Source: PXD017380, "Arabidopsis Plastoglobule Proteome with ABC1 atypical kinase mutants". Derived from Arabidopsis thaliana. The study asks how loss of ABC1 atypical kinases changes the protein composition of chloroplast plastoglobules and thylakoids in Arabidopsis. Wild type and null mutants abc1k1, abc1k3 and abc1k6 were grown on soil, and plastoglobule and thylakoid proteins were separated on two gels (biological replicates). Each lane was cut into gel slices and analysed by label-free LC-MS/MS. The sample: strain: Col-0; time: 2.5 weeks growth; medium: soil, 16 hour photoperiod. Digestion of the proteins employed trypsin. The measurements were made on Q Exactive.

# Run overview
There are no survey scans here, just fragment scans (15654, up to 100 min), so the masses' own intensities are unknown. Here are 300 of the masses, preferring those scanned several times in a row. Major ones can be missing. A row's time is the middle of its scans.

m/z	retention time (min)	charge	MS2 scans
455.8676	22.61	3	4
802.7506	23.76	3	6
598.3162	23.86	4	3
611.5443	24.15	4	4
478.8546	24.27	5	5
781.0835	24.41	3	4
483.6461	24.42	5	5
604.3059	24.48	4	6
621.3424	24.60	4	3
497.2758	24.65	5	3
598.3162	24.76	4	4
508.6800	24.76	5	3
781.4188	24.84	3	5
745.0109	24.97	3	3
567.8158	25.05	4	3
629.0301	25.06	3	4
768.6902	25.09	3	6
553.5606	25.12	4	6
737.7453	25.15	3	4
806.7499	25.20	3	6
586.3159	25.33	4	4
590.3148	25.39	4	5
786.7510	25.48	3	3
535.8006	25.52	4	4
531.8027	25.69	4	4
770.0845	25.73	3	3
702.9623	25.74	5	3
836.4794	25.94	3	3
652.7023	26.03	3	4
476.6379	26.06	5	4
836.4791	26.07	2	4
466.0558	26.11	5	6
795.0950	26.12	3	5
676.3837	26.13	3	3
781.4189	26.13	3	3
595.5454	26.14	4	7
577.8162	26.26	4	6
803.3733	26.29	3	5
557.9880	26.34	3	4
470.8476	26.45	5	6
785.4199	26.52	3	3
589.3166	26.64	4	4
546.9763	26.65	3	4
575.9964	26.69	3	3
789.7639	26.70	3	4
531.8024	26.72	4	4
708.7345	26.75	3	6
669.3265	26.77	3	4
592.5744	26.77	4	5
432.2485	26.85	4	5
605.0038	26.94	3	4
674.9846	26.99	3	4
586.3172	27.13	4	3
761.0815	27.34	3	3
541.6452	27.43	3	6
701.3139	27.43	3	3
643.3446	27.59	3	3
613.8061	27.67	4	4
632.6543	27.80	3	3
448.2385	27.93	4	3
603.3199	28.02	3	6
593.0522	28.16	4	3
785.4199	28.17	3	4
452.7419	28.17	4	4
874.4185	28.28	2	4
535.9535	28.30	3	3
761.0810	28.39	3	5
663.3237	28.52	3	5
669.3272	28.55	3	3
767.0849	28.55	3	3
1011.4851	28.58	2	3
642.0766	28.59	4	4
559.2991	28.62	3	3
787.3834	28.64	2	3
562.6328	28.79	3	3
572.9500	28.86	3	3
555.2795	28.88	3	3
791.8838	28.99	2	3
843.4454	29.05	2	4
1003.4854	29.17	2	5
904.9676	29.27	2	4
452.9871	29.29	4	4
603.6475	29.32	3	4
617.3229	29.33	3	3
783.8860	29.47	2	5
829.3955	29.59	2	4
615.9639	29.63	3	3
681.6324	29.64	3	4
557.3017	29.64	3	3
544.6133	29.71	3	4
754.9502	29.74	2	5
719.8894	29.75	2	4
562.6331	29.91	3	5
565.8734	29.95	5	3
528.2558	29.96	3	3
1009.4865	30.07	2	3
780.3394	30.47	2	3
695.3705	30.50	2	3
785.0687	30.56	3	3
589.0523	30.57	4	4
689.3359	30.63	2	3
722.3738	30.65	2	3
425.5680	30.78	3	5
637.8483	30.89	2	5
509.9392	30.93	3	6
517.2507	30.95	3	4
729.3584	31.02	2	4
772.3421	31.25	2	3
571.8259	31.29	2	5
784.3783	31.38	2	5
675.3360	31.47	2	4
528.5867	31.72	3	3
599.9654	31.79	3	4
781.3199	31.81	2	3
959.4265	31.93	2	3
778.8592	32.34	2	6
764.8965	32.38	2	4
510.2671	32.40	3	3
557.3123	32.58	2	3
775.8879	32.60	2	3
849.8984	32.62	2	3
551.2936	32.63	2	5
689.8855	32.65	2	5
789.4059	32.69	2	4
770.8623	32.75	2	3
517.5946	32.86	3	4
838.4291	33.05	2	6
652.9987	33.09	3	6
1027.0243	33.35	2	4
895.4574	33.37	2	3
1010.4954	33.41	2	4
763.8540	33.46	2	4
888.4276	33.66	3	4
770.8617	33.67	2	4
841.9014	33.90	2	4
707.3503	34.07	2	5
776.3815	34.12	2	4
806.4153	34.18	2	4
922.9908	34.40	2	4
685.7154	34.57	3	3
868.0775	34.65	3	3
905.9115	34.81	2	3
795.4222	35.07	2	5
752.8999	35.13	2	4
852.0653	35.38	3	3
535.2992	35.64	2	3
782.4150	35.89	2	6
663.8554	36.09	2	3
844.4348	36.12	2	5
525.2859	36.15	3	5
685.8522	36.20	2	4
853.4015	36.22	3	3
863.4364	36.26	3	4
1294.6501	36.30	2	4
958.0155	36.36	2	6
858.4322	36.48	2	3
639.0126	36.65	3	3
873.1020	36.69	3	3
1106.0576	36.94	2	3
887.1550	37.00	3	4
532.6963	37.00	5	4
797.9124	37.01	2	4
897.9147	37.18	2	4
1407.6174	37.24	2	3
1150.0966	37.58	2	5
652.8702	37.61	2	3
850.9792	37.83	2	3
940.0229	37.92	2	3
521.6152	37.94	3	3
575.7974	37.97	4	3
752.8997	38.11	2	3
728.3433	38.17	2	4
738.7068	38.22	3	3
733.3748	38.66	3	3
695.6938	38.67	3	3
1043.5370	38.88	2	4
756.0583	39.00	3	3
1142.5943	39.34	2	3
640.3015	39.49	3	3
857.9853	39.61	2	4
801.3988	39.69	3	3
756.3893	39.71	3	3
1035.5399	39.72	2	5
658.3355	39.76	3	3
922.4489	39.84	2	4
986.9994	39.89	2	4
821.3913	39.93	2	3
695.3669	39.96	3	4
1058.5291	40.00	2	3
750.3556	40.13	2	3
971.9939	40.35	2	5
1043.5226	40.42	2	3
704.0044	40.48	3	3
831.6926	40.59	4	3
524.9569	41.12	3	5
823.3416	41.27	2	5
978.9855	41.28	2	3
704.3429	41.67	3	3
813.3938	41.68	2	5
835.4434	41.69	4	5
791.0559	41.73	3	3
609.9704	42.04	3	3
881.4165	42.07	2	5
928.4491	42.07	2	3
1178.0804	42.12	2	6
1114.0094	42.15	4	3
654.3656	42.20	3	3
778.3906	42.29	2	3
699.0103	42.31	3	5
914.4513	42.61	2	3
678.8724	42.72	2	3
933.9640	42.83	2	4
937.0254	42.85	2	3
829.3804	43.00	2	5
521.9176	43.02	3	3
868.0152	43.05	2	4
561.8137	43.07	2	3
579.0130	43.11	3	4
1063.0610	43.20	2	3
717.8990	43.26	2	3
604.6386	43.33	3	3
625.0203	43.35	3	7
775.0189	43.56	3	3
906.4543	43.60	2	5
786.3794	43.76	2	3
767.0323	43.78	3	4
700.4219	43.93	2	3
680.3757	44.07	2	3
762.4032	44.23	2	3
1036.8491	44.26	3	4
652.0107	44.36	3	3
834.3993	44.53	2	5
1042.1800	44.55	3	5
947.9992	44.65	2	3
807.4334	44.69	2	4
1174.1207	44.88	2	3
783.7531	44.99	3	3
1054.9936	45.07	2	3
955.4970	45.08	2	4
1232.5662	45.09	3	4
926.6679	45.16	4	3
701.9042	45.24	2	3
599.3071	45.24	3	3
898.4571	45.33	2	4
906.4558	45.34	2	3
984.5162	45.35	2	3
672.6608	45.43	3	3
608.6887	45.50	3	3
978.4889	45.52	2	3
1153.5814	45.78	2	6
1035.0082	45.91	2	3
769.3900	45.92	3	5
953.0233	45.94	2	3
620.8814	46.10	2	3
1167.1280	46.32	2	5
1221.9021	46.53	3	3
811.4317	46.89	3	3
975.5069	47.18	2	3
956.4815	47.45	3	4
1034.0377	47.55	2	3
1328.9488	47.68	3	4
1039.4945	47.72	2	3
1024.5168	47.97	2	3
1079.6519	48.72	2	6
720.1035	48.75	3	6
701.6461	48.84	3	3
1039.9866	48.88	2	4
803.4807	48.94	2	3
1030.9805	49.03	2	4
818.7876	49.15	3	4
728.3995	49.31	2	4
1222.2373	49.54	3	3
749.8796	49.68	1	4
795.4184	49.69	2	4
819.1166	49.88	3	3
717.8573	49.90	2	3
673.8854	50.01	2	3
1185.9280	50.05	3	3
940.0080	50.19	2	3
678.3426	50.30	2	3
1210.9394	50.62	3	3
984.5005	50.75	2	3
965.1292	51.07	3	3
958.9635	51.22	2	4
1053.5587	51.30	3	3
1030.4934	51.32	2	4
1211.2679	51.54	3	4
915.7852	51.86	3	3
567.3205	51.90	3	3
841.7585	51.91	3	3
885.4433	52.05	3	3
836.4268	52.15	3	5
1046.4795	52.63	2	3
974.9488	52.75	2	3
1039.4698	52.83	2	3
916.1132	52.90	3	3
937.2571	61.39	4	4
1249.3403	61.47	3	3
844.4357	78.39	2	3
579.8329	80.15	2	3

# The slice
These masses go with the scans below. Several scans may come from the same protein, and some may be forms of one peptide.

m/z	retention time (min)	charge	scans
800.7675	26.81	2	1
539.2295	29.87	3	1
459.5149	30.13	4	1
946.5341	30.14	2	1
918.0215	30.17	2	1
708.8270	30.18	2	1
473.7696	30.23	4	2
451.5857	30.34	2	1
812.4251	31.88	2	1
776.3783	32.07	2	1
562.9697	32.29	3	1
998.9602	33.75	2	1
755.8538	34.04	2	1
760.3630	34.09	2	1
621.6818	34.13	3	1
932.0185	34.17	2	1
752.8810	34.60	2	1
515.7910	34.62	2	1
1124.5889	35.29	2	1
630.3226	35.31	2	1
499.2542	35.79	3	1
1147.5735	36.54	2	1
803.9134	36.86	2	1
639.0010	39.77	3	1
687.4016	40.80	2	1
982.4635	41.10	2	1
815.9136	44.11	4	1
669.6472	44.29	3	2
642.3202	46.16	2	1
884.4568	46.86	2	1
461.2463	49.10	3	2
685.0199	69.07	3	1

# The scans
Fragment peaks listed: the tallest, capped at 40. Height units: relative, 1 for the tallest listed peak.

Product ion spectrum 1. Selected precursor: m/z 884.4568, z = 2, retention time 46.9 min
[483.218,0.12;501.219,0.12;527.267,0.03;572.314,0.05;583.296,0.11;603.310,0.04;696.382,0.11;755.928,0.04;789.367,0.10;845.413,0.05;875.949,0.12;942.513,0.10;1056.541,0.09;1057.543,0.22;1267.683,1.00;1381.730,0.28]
Ion assignments:
583.296 y5
696.382 y6
942.513 y8
1057.543 y9
1267.683 y11
1381.730 y12
483.218 b4-H2O
875.949 prec-NH3 2+
572.314 int PIDFV
Likeliest peptide: EEKNPIDFVLGFMTK (confidence 0.90)
Protein: Thylakoid soluble phosphoprotein (F13I12.120, Q9SD66)

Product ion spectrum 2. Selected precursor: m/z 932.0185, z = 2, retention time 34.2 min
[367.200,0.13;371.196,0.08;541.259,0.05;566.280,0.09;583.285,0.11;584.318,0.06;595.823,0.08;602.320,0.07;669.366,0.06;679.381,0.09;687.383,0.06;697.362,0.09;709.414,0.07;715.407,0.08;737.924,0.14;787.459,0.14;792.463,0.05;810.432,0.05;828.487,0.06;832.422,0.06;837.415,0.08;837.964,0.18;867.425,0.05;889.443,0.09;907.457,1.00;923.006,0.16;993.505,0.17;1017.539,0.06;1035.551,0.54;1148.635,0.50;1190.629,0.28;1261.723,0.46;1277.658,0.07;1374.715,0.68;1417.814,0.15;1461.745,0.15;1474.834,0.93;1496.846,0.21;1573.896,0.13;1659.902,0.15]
Ion assignments:
367.200 y3
583.285 y5
907.457 y8
1035.551 y9
1148.635 y10
1261.723 y11
1417.814 y12
709.414 y12 2+
1474.834 y13
737.924 y13 2+
1573.896 y14
787.459 y14 2+
602.320 b6
715.407 b7
828.487 b8
1496.846 b14
1659.902 b15
889.443 y8-H2O
1017.539 y9-H2O
371.196 b4-H2O
923.006 prec-H2O 2+
Likeliest peptide: STTVGK[Formyl]LLKPLNSEYGK (confidence 0.90)
Protein: Photosystem II reaction center protein H (psbH, P56780)

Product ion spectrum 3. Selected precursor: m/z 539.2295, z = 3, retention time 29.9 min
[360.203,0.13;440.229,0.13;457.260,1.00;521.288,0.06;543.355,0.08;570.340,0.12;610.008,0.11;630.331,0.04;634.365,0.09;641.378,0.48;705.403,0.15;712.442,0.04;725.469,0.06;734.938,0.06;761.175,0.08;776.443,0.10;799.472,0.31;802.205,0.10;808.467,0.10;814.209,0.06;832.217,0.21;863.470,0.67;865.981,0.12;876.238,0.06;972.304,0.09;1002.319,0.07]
Ion assignments: none made
Likeliest peptide: no confident match

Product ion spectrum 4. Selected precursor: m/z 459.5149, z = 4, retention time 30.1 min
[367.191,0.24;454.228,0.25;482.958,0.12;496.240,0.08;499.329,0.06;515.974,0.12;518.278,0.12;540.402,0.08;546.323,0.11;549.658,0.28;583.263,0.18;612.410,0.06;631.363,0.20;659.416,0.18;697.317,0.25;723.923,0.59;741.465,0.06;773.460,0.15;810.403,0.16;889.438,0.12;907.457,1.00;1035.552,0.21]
Relative to scan 2, this peptide measures about 27.99 Da lighter. Shared peaks include that scan's y8 and y9. Moved by the same mass, divided by the ion's charge: scan 2's y13 2+ to 723.923, y14 2+ to 773.460.
Ion assignments:
496.240 y4
697.317 y6
810.403 y7
907.457 y8
454.228 y8 2+
1035.552 y9
518.278 y9 2+
631.363 y11 2+
723.923 y13 2+
773.460 y14 2+
515.974 y14 3+
549.658 y15 3+
889.438 y8-H2O
Likeliest peptide: STTVGKLLKPLNSEYGK (confidence 0.99)
Protein: Photosystem II reaction center protein H (psbH, P56780)

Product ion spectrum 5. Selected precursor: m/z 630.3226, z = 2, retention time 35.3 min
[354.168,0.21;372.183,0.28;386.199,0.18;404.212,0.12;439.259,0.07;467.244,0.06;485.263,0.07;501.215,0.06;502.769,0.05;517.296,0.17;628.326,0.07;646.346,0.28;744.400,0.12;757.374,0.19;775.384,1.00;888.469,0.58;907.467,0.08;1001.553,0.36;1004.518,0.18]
Ion assignments:
404.212 y3
517.296 y4
646.346 y5
775.384 y6
888.469 y7
1001.553 y8
372.183 b3
485.263 b4
386.199 y3-H2O
628.326 y5-H2O
757.374 y6-H2O
354.168 b3-H2O
467.244 b4-H2O
Likeliest peptide: EELIEEIEQK (confidence 0.99)
Protein: Photosynthetic NDH subunit of subcomplex B 4, chloroplastic (PNSB4, Q8RXS1)

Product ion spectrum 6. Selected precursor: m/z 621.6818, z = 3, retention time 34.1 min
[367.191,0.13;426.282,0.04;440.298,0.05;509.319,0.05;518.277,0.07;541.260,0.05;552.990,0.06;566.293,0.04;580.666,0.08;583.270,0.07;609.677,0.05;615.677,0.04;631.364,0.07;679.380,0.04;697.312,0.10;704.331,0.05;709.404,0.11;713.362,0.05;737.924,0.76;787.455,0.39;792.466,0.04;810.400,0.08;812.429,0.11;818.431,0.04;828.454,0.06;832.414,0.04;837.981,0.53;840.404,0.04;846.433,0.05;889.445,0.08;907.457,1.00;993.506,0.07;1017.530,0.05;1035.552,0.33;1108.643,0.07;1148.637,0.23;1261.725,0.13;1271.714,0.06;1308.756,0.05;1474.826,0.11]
Same neutral mass as scan 2, in a different charge state and at about the same time. Recurring here: scan 2's y8, y9, y10, y11, y12 2+, y13, y13 2+ and y14 2+.
Ion assignments:
367.191 y3
583.270 y5
697.312 y6
810.400 y7
907.457 y8
1035.552 y9
518.277 y9 2+
1148.637 y10
1261.725 y11
631.364 y11 2+
709.404 y12 2+
1474.826 y13
737.924 y13 2+
787.455 y14 2+
837.981 y15 2+
889.445 y8-H2O
1017.530 y9-H2O
615.677 prec-H2O 3+
541.260 int PLNSE
704.331 int PLNSEY
Likeliest peptide: STTVGK[Formyl]LLKPLNSEYGK (confidence 0.90)
Protein: Photosystem II reaction center protein H (psbH, P56780)

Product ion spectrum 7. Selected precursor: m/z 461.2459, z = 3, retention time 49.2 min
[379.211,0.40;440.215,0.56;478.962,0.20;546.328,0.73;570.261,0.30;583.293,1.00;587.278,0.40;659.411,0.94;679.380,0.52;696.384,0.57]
Ion assignments:
583.293 y5
696.384 y6
440.215 b4
587.278 b5
570.261 b5-NH3
Likeliest peptide: NPIDFVLGFMTK (confidence 0.90)
Protein: Thylakoid soluble phosphoprotein (F13I12.120, Q9SD66)

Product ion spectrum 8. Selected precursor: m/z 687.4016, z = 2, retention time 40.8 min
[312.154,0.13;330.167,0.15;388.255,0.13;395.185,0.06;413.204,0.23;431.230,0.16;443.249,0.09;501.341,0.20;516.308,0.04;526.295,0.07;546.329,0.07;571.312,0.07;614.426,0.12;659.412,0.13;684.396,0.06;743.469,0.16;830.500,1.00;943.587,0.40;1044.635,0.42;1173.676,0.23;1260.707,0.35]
Ion assignments:
388.255 y3
501.341 y4
614.426 y5
743.469 y6
830.500 y7
943.587 y8
1044.635 y9
1173.676 y10
1260.707 y11
330.167 b3
312.154 b3-H2O
413.204 b4-H2O
443.249 int ISEI
Likeliest peptide: LSETISEILQIK (confidence 0.99)
Protein: L-dopachrome isomerase (MUL3.12, F4KAK0)

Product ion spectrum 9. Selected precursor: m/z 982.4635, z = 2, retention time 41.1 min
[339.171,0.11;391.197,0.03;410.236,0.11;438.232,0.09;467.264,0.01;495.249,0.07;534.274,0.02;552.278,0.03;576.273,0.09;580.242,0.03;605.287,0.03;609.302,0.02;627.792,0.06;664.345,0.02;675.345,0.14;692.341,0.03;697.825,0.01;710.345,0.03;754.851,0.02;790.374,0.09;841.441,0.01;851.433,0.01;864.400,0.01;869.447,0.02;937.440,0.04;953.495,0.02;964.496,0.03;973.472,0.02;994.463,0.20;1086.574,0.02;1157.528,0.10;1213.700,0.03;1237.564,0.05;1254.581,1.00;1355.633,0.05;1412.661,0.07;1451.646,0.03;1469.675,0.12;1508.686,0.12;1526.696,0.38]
Ion assignments:
391.197 y3
576.273 y5
675.345 y6
790.374 y7
937.440 y8
994.463 y9
1157.528 y10
1254.581 y11
627.792 y11 2+
1355.633 y12
1412.661 y13
1469.675 y14
1526.696 y15
339.171 b4
438.232 b5
552.278 b7
609.302 b8
710.345 b9
1237.564 y11-NH3
697.825 y13-H2O 2+
1451.646 y14-H2O
1508.686 y15-H2O
754.851 y15-H2O 2+
534.274 b7-H2O
692.341 b9-H2O
973.472 prec-H2O 2+
580.242 int PYGFD
Likeliest peptide: [Gln->pyro-Glu]-QGLGVGGGTPYGFDVGQSER (confidence 0.99)
Protein: Peptidyl-prolyl cis-trans isomerase FKBP16-4, chloroplastic (FKBP16-4, Q9SR70)

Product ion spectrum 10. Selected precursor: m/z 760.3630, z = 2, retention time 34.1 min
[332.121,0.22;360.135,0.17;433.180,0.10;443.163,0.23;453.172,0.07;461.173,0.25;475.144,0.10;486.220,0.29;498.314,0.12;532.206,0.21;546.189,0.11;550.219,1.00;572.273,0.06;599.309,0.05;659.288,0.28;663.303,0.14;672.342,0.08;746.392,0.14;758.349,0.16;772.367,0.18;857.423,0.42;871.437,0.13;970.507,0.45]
Ion assignments: none made
Likeliest peptide: unassigned

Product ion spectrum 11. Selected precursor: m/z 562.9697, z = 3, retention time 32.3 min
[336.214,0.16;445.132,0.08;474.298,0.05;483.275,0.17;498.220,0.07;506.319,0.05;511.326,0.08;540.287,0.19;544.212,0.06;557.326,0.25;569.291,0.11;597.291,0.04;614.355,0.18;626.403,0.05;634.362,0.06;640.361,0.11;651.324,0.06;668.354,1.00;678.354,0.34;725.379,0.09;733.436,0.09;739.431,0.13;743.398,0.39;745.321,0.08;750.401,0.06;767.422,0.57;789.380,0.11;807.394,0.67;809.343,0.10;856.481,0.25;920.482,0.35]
Ion assignments:
474.298 y4
678.354 y6
807.394 y7
920.482 y8
483.275 b4
668.354 b6
767.422 b7
614.355 y6-CH4SO
743.398 y7-CH4SO
789.380 y7-H2O
856.481 y8-CH4SO
651.324 b6-NH3
750.401 b7-NH3
640.361 a6
739.431 a7
Likeliest peptide: HVVFGQVIEGM[Oxidation]EVVK (confidence 0.99)
Protein: Photosynthetic NDH subunit of lumenal location 5, chloroplastic (PNSL5, Q9ASS6)

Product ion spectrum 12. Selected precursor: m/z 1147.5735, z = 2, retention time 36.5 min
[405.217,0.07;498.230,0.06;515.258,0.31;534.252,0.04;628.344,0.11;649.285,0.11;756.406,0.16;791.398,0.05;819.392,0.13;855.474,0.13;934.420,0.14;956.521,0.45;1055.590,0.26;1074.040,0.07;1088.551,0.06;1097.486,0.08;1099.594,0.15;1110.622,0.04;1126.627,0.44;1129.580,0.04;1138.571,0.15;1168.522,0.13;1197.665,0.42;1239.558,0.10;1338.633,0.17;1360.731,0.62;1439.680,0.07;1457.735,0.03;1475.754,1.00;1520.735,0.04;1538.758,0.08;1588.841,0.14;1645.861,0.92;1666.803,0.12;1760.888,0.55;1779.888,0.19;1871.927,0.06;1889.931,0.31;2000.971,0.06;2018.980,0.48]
Ion assignments:
515.258 y5
628.344 y6
756.406 y7
855.474 y8
956.521 y9
1055.590 y10
1126.627 y11
1197.665 y12
1360.731 y13
1475.754 y14
1588.841 y15
1645.861 y16
1760.888 y17
1889.931 y18
2018.980 y19
1074.040 y20 2+
405.217 b3
649.285 b5
819.392 b7
934.420 b8
1097.486 b9
1168.522 b10
1239.558 b11
1338.633 b12
1439.680 b13
1538.758 b14
1666.803 b15
1779.888 b16
498.230 y5-NH3
1457.735 y14-H2O
1871.927 y18-H2O
2000.971 y19-H2O
1520.735 b14-H2O
791.398 a7
1138.571 prec-H2O 2+
Likeliest peptide: FKEEDGIDYAAVTVQLPGGER (confidence 0.99)
Protein: Oxygen-evolving enhancer protein 1-1, chloroplastic (PSBO1, P23321) (or a close relative)

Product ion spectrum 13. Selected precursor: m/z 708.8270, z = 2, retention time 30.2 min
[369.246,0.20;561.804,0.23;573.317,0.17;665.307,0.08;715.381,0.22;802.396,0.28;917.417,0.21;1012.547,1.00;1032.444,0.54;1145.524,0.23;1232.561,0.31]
Ion assignments:
573.317 y5
802.396 y8
917.417 y9
1032.444 y10
1145.524 y11
1232.561 y12
665.307 y13 2+
Likeliest peptide: SPSLDDGGDGFPPR (confidence 0.99)
Protein: hypothetical protein (AXX17_At1g50880, A0A178WKB3)

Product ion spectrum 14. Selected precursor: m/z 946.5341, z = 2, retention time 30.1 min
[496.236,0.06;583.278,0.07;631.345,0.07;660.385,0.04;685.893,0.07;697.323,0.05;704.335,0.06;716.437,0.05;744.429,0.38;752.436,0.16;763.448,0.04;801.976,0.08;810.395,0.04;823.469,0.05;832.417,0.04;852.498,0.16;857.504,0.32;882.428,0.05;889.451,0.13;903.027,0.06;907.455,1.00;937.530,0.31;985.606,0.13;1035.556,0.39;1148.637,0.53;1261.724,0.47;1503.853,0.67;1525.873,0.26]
Compared with scan 4, the neutral mass is about 57.02 Da heavier. The peaks in common include that scan's y4, y6, y7, y8 and y9. Shifted by that mass, divided by the ion's charge: scan 4's y13 2+ to 752.436, y14 2+ to 801.976.
Ion assignments:
496.236 y4
583.278 y5
697.323 y6
810.395 y7
907.455 y8
1035.556 y9
1148.637 y10
1261.724 y11
1503.853 y13
752.436 y13 2+
801.976 y14 2+
852.498 y15 2+
903.027 y16 2+
631.345 b6
744.429 b7
857.504 b8
985.606 b9
1525.873 b14
763.448 b14 2+
889.451 y8-H2O
716.437 a7
937.530 prec-H2O 2+
704.335 int PLNSEY
Likeliest peptide: STTVGK[Carbamidomethyl]LLKPLNSEYGK (confidence 0.75); none of these (confidence 0.25)
Protein: Photosystem II reaction center protein H (psbH, P56780), if the peptide is right

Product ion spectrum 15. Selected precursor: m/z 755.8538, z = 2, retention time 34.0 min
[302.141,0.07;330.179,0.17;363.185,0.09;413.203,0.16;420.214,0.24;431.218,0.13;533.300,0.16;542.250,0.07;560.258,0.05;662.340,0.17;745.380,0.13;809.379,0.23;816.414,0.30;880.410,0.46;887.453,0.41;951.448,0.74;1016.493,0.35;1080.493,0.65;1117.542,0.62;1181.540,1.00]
Ion assignments:
363.185 y3
420.214 y4
533.300 y5
662.340 y6
809.379 y7
880.410 y8
951.448 y9
1080.493 y10
1181.540 y11
431.218 b4
560.258 b5
745.380 y7-CH4SO
816.414 y8-CH4SO
887.453 y9-CH4SO
1016.493 y10-CH4SO
1117.542 y11-CH4SO
413.203 b4-H2O
542.250 b5-H2O
Likeliest peptide: TDITEAAM[Oxidation]ELGSEK (confidence 0.99)
Protein: Nucleoid-associated protein At2g24020, chloroplastic (STIC2, O82230)

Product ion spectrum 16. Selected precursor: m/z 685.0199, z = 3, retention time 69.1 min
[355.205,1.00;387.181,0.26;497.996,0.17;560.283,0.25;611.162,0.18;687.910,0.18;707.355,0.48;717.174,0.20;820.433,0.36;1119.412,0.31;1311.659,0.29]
Ion assignments: none made
Likeliest peptide: no confident match

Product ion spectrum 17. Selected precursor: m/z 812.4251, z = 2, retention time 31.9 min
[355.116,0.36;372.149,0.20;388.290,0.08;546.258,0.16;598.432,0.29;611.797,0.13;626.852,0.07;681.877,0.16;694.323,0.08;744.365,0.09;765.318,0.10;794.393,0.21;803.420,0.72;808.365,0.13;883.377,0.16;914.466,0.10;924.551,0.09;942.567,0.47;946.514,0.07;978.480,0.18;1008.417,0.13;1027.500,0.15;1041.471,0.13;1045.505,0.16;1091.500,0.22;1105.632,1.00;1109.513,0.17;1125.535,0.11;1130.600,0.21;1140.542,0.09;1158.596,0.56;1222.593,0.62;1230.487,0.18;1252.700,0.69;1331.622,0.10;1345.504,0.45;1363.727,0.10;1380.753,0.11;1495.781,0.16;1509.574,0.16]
Ion assignments:
388.290 y3
598.432 y5
942.567 y8
1105.632 y9
1252.700 y10
626.852 y10 2+
1380.753 y11
1495.781 y12
372.149 b3
924.551 y8-H2O
1363.727 y11-NH3
681.877 y11-H2O 2+
1008.417 b8-H2O
1331.622 b11-H2O
803.420 prec-H2O 2+
Likeliest peptide: QDQFYETNPLLKK (confidence 0.99)
Protein: Thylakoid soluble phosphoprotein (F13I12.120, Q9SD66)

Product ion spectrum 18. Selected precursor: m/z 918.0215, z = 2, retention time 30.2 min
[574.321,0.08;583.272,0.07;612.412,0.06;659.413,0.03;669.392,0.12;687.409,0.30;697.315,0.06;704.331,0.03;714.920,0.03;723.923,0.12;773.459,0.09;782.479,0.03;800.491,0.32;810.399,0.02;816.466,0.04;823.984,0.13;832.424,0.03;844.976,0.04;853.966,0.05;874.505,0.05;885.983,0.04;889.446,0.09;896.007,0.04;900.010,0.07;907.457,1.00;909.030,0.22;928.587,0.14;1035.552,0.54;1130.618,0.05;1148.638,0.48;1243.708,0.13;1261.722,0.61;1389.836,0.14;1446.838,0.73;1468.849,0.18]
The same neutral mass as scan 4, in a different charge state and at about the same time. The peaks in common include that scan's y6, y7, y8, y9, y13 2+ and y14 2+.
Ion assignments:
583.272 y5
697.315 y6
810.399 y7
907.457 y8
1035.552 y9
1148.638 y10
1261.722 y11
1389.836 y12
1446.838 y13
723.923 y13 2+
773.459 y14 2+
823.984 y15 2+
874.505 y16 2+
574.321 b6
687.409 b7
800.491 b8
928.587 b9
1468.849 b14
816.466 b15 2+
844.976 b16 2+
889.446 y8-H2O
1130.618 y10-H2O
1243.708 y11-H2O
714.920 y13-H2O 2+
669.392 b7-H2O
782.479 b8-H2O
659.413 a7
909.030 prec-H2O 2+
704.331 int PLNSEY
Likeliest peptide: STTVGKLLKPLNSEYGK (confidence 0.99)
Protein: Photosystem II reaction center protein H (psbH, P56780)

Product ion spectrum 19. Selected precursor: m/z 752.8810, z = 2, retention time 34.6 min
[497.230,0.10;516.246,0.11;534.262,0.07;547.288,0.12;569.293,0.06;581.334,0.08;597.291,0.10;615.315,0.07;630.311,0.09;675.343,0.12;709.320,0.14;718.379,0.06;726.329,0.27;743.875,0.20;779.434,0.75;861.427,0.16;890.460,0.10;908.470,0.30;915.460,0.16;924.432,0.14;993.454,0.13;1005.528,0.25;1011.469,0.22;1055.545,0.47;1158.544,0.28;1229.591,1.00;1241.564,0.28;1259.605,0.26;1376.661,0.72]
Ion assignments:
581.334 y5
779.434 y7
908.470 y8
1055.545 y9
1229.591 y10
1376.661 y11
597.291 b4
726.329 b5
924.432 b7
1011.469 b8
1158.544 b9
890.460 y8-H2O
993.454 b8-H2O
497.230 b8-H2O 2+
1241.564 b10-H2O
569.293 a4
743.875 prec-H2O 2+
534.262 int PTSFT
Likeliest peptide: KFC[Propionamide]FEPTSFTVK (confidence 0.90)
Protein: Oxygen-evolving enhancer protein 1-1, chloroplastic (PSBO1, P23321) (or a close relative)

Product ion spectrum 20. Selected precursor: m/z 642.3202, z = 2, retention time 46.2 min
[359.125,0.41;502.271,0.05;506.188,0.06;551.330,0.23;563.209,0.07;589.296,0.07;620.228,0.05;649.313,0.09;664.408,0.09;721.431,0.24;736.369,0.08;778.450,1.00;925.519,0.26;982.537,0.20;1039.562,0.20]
Ion assignments:
664.408 y6
721.431 y7
778.450 y8
925.519 y9
982.537 y10
1039.562 y11
359.125 b4
506.188 b5
563.209 b6
620.228 b7
Likeliest peptide: [Formyl]-SEGGFGGLGSLFK (confidence 0.80); S[Formyl]EGGFGGLGSLFK (confidence 0.05)
Protein: Thylakoid soluble phosphoprotein (F13I12.120, Q9SD66)

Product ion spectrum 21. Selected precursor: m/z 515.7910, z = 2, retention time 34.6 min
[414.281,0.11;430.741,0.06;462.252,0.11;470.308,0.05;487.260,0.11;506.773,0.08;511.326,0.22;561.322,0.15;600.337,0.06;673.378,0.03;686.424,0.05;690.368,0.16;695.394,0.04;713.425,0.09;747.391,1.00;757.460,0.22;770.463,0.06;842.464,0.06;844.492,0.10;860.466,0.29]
Ion assignments:
462.252 y3
561.322 y4
690.368 y5
747.391 y6
860.466 y7
430.741 y7 2+
842.464 y7-H2O
Likeliest peptide: GLIGEVIC[Carbamidomethyl]R[Methyl] (confidence 0.85); none of these (confidence 0.15)
Protein: Nucleoside diphosphate kinase 1 (NDK1, P39207)

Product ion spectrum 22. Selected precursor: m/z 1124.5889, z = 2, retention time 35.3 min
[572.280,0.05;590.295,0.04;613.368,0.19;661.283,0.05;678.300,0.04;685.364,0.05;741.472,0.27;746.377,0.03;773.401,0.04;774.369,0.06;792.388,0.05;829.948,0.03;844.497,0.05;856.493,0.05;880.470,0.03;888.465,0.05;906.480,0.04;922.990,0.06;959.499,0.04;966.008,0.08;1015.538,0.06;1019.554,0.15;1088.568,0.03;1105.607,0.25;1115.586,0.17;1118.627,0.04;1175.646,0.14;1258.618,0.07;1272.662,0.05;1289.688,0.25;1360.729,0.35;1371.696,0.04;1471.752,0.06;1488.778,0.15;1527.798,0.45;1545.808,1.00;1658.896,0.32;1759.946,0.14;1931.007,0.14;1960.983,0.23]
Ion assignments:
613.368 y5
741.472 y6
856.493 y7
1019.554 y8
1118.627 y9
1175.646 y10
1289.688 y11
1360.729 y12
1488.778 y13
1545.808 y14
773.401 y14 2+
1658.896 y15
829.948 y15 2+
1759.946 y16
880.470 y16 2+
1931.007 y18
966.008 y18 2+
1015.538 y19 2+
590.295 b6
888.465 b9
959.499 b10
1960.983 b19
1272.662 y11-NH3
1471.752 y13-NH3
1527.798 y14-H2O
572.280 b6-H2O
685.364 b7-H2O
1115.586 prec-H2O 2+
Likeliest peptide: AFVGNTIGQANGVYDKPLDLR (confidence 0.90)
Protein: Thylakoid lumenal 17.4 kDa protein, chloroplastic (TL17, P81760)

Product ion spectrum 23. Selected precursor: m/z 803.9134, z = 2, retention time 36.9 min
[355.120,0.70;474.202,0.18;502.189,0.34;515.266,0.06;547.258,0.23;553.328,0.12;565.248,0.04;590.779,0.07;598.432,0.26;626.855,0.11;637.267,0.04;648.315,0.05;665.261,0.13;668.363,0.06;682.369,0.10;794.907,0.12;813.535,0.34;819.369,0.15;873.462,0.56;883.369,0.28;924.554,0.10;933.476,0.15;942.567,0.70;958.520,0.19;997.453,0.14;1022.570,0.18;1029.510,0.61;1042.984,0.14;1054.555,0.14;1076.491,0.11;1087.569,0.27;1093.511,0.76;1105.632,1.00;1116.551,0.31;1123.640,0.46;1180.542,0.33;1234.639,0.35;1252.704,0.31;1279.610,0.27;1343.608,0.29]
Relative to scan 17, the neutral mass is about 17.02 Da lighter. Shared peaks include scan 17's y5, y8, y9, y10 and y10 2+.
Ion assignments:
598.432 y5
942.567 y8
1105.632 y9
1252.704 y10
626.855 y10 2+
665.261 b5
924.554 y8-H2O
682.369 y11-NH3 2+
637.267 a5
794.907 prec-H2O 2+
Likeliest peptide: [Gln->pyro-Glu]-QDQFYETNPLLKK (confidence 0.90)
Protein: Thylakoid soluble phosphoprotein (F13I12.120, Q9SD66)

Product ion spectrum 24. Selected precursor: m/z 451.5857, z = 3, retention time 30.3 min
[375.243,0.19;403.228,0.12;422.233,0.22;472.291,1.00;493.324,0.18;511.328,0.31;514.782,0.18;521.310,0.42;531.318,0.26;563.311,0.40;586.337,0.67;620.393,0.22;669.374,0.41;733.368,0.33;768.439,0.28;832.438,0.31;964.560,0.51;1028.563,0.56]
Ion assignments:
472.291 y4
586.337 y5
733.368 y6
832.438 y7
1028.563 y9
514.782 y9 2+
563.311 y10 2+
521.310 b6
669.374 y6-CH4SO
768.439 y7-CH4SO
964.560 y9-CH4SO
Likeliest peptide: VAGPPVVM[Oxidation]NPISR (confidence 0.99)
Protein: Uncharacterized protein (AN1_LOCUS16857, A0A5S9XP14)

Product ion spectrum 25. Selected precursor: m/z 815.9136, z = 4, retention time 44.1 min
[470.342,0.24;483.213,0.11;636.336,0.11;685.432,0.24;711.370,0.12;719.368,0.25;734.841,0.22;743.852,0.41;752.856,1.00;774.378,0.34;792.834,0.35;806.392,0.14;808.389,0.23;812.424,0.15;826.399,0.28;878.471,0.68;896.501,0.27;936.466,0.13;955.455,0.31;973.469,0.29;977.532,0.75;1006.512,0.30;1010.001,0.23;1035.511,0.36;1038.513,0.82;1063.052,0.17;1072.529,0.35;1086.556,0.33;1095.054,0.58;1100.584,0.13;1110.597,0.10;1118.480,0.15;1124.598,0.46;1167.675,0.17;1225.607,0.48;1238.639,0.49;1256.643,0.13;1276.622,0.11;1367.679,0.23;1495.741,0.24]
Ion assignments:
470.342 y4
685.432 y6
977.532 y8
1124.598 y9
1367.679 y11
1495.741 y12
812.424 y13 2+
936.466 y15 2+
1010.001 y16 2+
1038.513 y17 2+
1095.054 y18 2+
719.368 y24 4+
711.370 b6
826.399 b7
973.469 b8
1072.529 b9
1006.512 y17-CH4SO 2+
1063.052 y18-CH4SO 2+
1086.556 y18-NH3 2+
483.213 b4-H2O
808.389 b7-H2O
955.455 b8-H2O
1225.607 b11-NH3
Likeliest peptide: EEKNPIDFVLGFM[Oxidation]TKQDQFYETNPLLK (confidence 0.99)
Protein: Thylakoid soluble phosphoprotein (F13I12.120, Q9SD66)

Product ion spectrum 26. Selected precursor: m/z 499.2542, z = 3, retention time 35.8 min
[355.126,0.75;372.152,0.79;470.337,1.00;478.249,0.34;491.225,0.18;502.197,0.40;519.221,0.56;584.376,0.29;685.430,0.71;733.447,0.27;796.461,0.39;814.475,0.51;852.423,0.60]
Compared with scan 17, the neutral mass is about 128.09 Da lighter. The peaks in common include that scan's b3. Moved by the same mass: scan 17's y5 to 470.337 (y4 here), y8 to 814.475 (y7 here).
Ion assignments:
470.337 y4
584.376 y5
685.430 y6
814.475 y7
372.152 b3
519.221 b4
796.461 y7-H2O
355.126 b3-NH3
502.197 b4-NH3
491.225 a4
Likeliest peptide: QDQFYETNPLLK (confidence 0.99)
Protein: Thylakoid soluble phosphoprotein (F13I12.120, Q9SD66)

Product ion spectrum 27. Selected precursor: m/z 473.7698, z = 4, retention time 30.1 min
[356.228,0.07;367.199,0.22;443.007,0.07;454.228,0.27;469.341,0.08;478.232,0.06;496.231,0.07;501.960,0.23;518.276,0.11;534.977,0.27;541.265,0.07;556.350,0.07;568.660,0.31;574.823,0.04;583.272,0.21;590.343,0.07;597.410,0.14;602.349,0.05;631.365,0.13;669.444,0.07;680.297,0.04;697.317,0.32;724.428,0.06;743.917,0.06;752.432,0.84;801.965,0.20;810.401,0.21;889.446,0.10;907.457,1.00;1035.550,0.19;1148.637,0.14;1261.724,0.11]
Against scan 4, the neutral mass is about 57.02 Da heavier. Shared peaks include scan 4's y4, y6, y7, y8, y8 2+, y9, y9 2+ and y11 2+. Moved by the same mass, divided by the ion's charge: scan 4's y13 2+ to 752.432, y14 2+ to 801.965, y14 3+ to 534.977, y15 3+ to 568.660.
Ion assignments:
367.199 y3
496.231 y4
583.272 y5
697.317 y6
810.401 y7
907.457 y8
454.228 y8 2+
1035.550 y9
518.276 y9 2+
1148.637 y10
574.823 y10 2+
1261.724 y11
631.365 y11 2+
752.432 y13 2+
501.960 y13 3+
801.965 y14 2+
534.977 y14 3+
568.660 y15 3+
602.349 y16 3+
478.232 y4-H2O
680.297 y6-NH3
889.446 y8-H2O
743.917 y13-NH3 2+
356.228 int GK[Carbamidomethyl]L
541.265 int PLNSE
Likeliest peptide: STTVGK[Carbamidomethyl]LLKPLNSEYGK (confidence 0.75); none of these (confidence 0.25)
Protein: Photosystem II reaction center protein H (psbH, P56780), if the peptide is right

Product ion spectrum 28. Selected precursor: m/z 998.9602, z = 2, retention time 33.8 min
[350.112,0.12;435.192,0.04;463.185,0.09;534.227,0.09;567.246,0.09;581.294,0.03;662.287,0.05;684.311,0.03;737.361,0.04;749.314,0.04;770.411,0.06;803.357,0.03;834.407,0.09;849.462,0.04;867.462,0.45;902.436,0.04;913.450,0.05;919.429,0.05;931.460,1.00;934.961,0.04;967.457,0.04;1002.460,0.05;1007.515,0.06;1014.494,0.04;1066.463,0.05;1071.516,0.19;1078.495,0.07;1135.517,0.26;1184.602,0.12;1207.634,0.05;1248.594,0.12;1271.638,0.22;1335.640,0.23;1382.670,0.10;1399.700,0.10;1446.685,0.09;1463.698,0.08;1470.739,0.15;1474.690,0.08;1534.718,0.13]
Ion assignments:
1078.495 y10
1135.517 y11
1248.594 y12
1335.640 y13
1463.698 y14
1534.718 y15
463.185 b4
534.227 b5
662.287 b6
749.314 b7
919.429 b9
1446.685 b14
1382.670 b14-CH4SO
435.192 a4
581.294 int PPGLSE
Likeliest peptide: M[Oxidation]SDLAQSLGM[Dioxidation]PPGLSEGMK (confidence 0.25); M[Oxidation]SDLAQSLGMPPGLSEGM[Dioxidation]K (confidence 0.15); none of these (confidence 0.60)
Protein: Nucleoid-associated protein At2g24020, chloroplastic (STIC2, O82230), if the peptide is right

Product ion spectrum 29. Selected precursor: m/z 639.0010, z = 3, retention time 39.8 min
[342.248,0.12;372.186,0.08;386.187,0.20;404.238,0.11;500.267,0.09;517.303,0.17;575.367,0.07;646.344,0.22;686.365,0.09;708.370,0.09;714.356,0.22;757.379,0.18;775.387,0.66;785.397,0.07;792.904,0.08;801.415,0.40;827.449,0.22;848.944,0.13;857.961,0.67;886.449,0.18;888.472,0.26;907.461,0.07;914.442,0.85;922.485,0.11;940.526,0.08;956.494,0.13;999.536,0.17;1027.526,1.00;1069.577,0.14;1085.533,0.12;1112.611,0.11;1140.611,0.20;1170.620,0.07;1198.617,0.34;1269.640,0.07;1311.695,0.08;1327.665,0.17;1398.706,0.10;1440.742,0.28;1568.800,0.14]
Compared with scan 5, the neutral mass is about 655.35 Da heavier. Recurring here: scan 5's y4, y5, y6 and y7. Moved by the same mass: that scan's b3 to 1027.526 (b8 here), b4 to 1140.611 (b9 here).
Ion assignments:
517.303 y4
646.344 y5
775.387 y6
888.472 y7
708.370 y11 2+
801.415 y12 2+
857.961 y13 2+
922.485 y14 2+
785.397 b6
914.442 b7
1027.526 b8
1140.611 b9
1269.640 b10
1398.706 b11
500.267 y4-NH3
757.379 y6-H2O
792.904 y12-NH3 2+
848.944 y13-H2O 2+
886.449 a7
999.536 a8
1112.611 a9
Likeliest peptide: AELWREELIEEIEQK (confidence 0.99)
Protein: Photosynthetic NDH subunit of subcomplex B 4, chloroplastic (PNSB4, Q8RXS1)

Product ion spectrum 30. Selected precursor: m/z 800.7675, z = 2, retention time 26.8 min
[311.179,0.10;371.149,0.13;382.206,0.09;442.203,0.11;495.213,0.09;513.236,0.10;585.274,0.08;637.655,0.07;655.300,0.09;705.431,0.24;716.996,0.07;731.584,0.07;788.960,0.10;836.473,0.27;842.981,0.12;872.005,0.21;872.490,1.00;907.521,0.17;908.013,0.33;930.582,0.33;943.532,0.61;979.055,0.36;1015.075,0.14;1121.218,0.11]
Ion assignments: none made
Likeliest peptide: no reliable match

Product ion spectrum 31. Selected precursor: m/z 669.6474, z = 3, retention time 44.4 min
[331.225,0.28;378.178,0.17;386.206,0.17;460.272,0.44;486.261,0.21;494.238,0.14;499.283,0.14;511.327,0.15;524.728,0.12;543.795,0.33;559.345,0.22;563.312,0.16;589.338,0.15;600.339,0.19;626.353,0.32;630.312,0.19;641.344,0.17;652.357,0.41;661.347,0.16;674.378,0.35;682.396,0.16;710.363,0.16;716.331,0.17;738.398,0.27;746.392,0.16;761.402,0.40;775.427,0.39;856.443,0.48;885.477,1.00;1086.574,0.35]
Ion assignments: none made
Likeliest peptide: unassigned

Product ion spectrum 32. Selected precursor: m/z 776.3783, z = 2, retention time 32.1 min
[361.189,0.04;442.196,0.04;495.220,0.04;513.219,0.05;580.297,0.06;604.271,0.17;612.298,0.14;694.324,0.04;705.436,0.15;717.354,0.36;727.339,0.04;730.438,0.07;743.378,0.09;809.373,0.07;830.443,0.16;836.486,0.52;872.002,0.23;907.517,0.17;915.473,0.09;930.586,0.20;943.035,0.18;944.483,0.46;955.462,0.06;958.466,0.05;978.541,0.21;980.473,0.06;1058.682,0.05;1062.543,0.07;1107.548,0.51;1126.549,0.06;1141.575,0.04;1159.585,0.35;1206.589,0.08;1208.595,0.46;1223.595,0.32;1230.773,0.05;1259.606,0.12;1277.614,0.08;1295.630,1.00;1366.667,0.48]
Ion assignments:
361.189 y3
604.271 y5
717.354 y6
830.443 y7
944.483 y8
1107.548 y9
1208.595 y10
1295.630 y11
1366.667 y12
1277.614 y11-H2O
Likeliest peptide: NAASTYNILNEEGR (confidence 0.99)
Protein: NADH dehydrogenase [ubiquinone] 1 alpha subcomplex assembly factor 3 (AXX17_At3g54560, A0A178VD63)

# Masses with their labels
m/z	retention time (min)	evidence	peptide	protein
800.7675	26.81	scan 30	unassigned	-
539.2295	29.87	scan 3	unassigned	-
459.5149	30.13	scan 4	STTVGKLLKPLNSEYGK	psbH
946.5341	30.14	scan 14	STTVGK[Carbamidomethyl]LLKPLNSEYGK (uncertain)	psbH, if the peptide is right
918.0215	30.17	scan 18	STTVGKLLKPLNSEYGK	psbH
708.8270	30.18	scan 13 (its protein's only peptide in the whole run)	SPSLDDGGDGFPPR	hypothetical protein (A0A178WKB3) (rests on one peptide)
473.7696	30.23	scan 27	STTVGK[Carbamidomethyl]LLKPLNSEYGK (uncertain)	psbH, if the peptide is right
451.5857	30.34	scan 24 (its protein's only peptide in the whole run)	VAGPPVVM[Oxidation]NPISR	Uncharacterized protein (A0A5S9XP14) (rests on one peptide)
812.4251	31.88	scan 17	QDQFYETNPLLKK	F13I12.120
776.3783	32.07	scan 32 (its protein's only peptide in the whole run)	NAASTYNILNEEGR	NADH dehydrogenase [ubiquinone] 1 alpha subcomplex assembly factor 3 (A0A178VD63) (rests on one peptide)
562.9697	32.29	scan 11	HVVFGQVIEGM[Oxidation]EVVK	PNSL5
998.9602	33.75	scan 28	M[Oxidation]SDLAQSLGM[Dioxidation]PPGLSEGMK (only a guess)	STIC2, if the peptide is right
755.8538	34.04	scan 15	TDITEAAM[Oxidation]ELGSEK	STIC2
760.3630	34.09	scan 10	unassigned	-
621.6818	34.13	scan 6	STTVGK[Formyl]LLKPLNSEYGK	psbH
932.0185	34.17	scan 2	STTVGK[Formyl]LLKPLNSEYGK	psbH
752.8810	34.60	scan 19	KFC[Propionamide]FEPTSFTVK	PSBO1 (or a close relative)
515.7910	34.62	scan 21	GLIGEVIC[Carbamidomethyl]R[Methyl]	NDK1
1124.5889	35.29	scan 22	AFVGNTIGQANGVYDKPLDLR	TL17
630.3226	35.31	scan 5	EELIEEIEQK	PNSB4
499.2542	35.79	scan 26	QDQFYETNPLLK	F13I12.120
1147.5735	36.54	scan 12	FKEEDGIDYAAVTVQLPGGER	PSBO1 (or a close relative)
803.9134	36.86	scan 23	[Gln->pyro-Glu]-QDQFYETNPLLKK	F13I12.120
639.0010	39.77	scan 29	AELWREELIEEIEQK	PNSB4
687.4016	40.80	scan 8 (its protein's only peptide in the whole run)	LSETISEILQIK	MUL3.12 (rests on one peptide)
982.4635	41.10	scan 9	[Gln->pyro-Glu]-QGLGVGGGTPYGFDVGQSER	FKBP16-4
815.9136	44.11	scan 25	EEKNPIDFVLGFM[Oxidation]TKQDQFYETNPLLK	F13I12.120
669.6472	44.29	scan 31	unassigned	-
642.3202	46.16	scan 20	[Formyl]-SEGGFGGLGSLFK (site uncertain)	F13I12.120
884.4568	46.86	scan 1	EEKNPIDFVLGFMTK	F13I12.120
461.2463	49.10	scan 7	NPIDFVLGFMTK	F13I12.120
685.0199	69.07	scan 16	unassigned	-

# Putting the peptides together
- Scans 1, 7, 17, 20, 23, 25 and 26: 6 peptides of Thylakoid soluble phosphoprotein (F13I12.120, Q9SD66). These scans cover residues 30-57 and 87-99 of its 100 residues.
- Scans 5 and 29: 2 peptides of Photosynthetic NDH subunit of subcomplex B 4, chloroplastic (PNSB4, Q8RXS1). These scans cover residues 148-162 of its 175 residues.
- Scans 12 and 19: 2 peptides of Oxygen-evolving enhancer protein 1-1, chloroplastic (PSBO1, P23321). These scans cover residues 135-146 and 188-208 of its 332 residues. Each could also come from a close relative.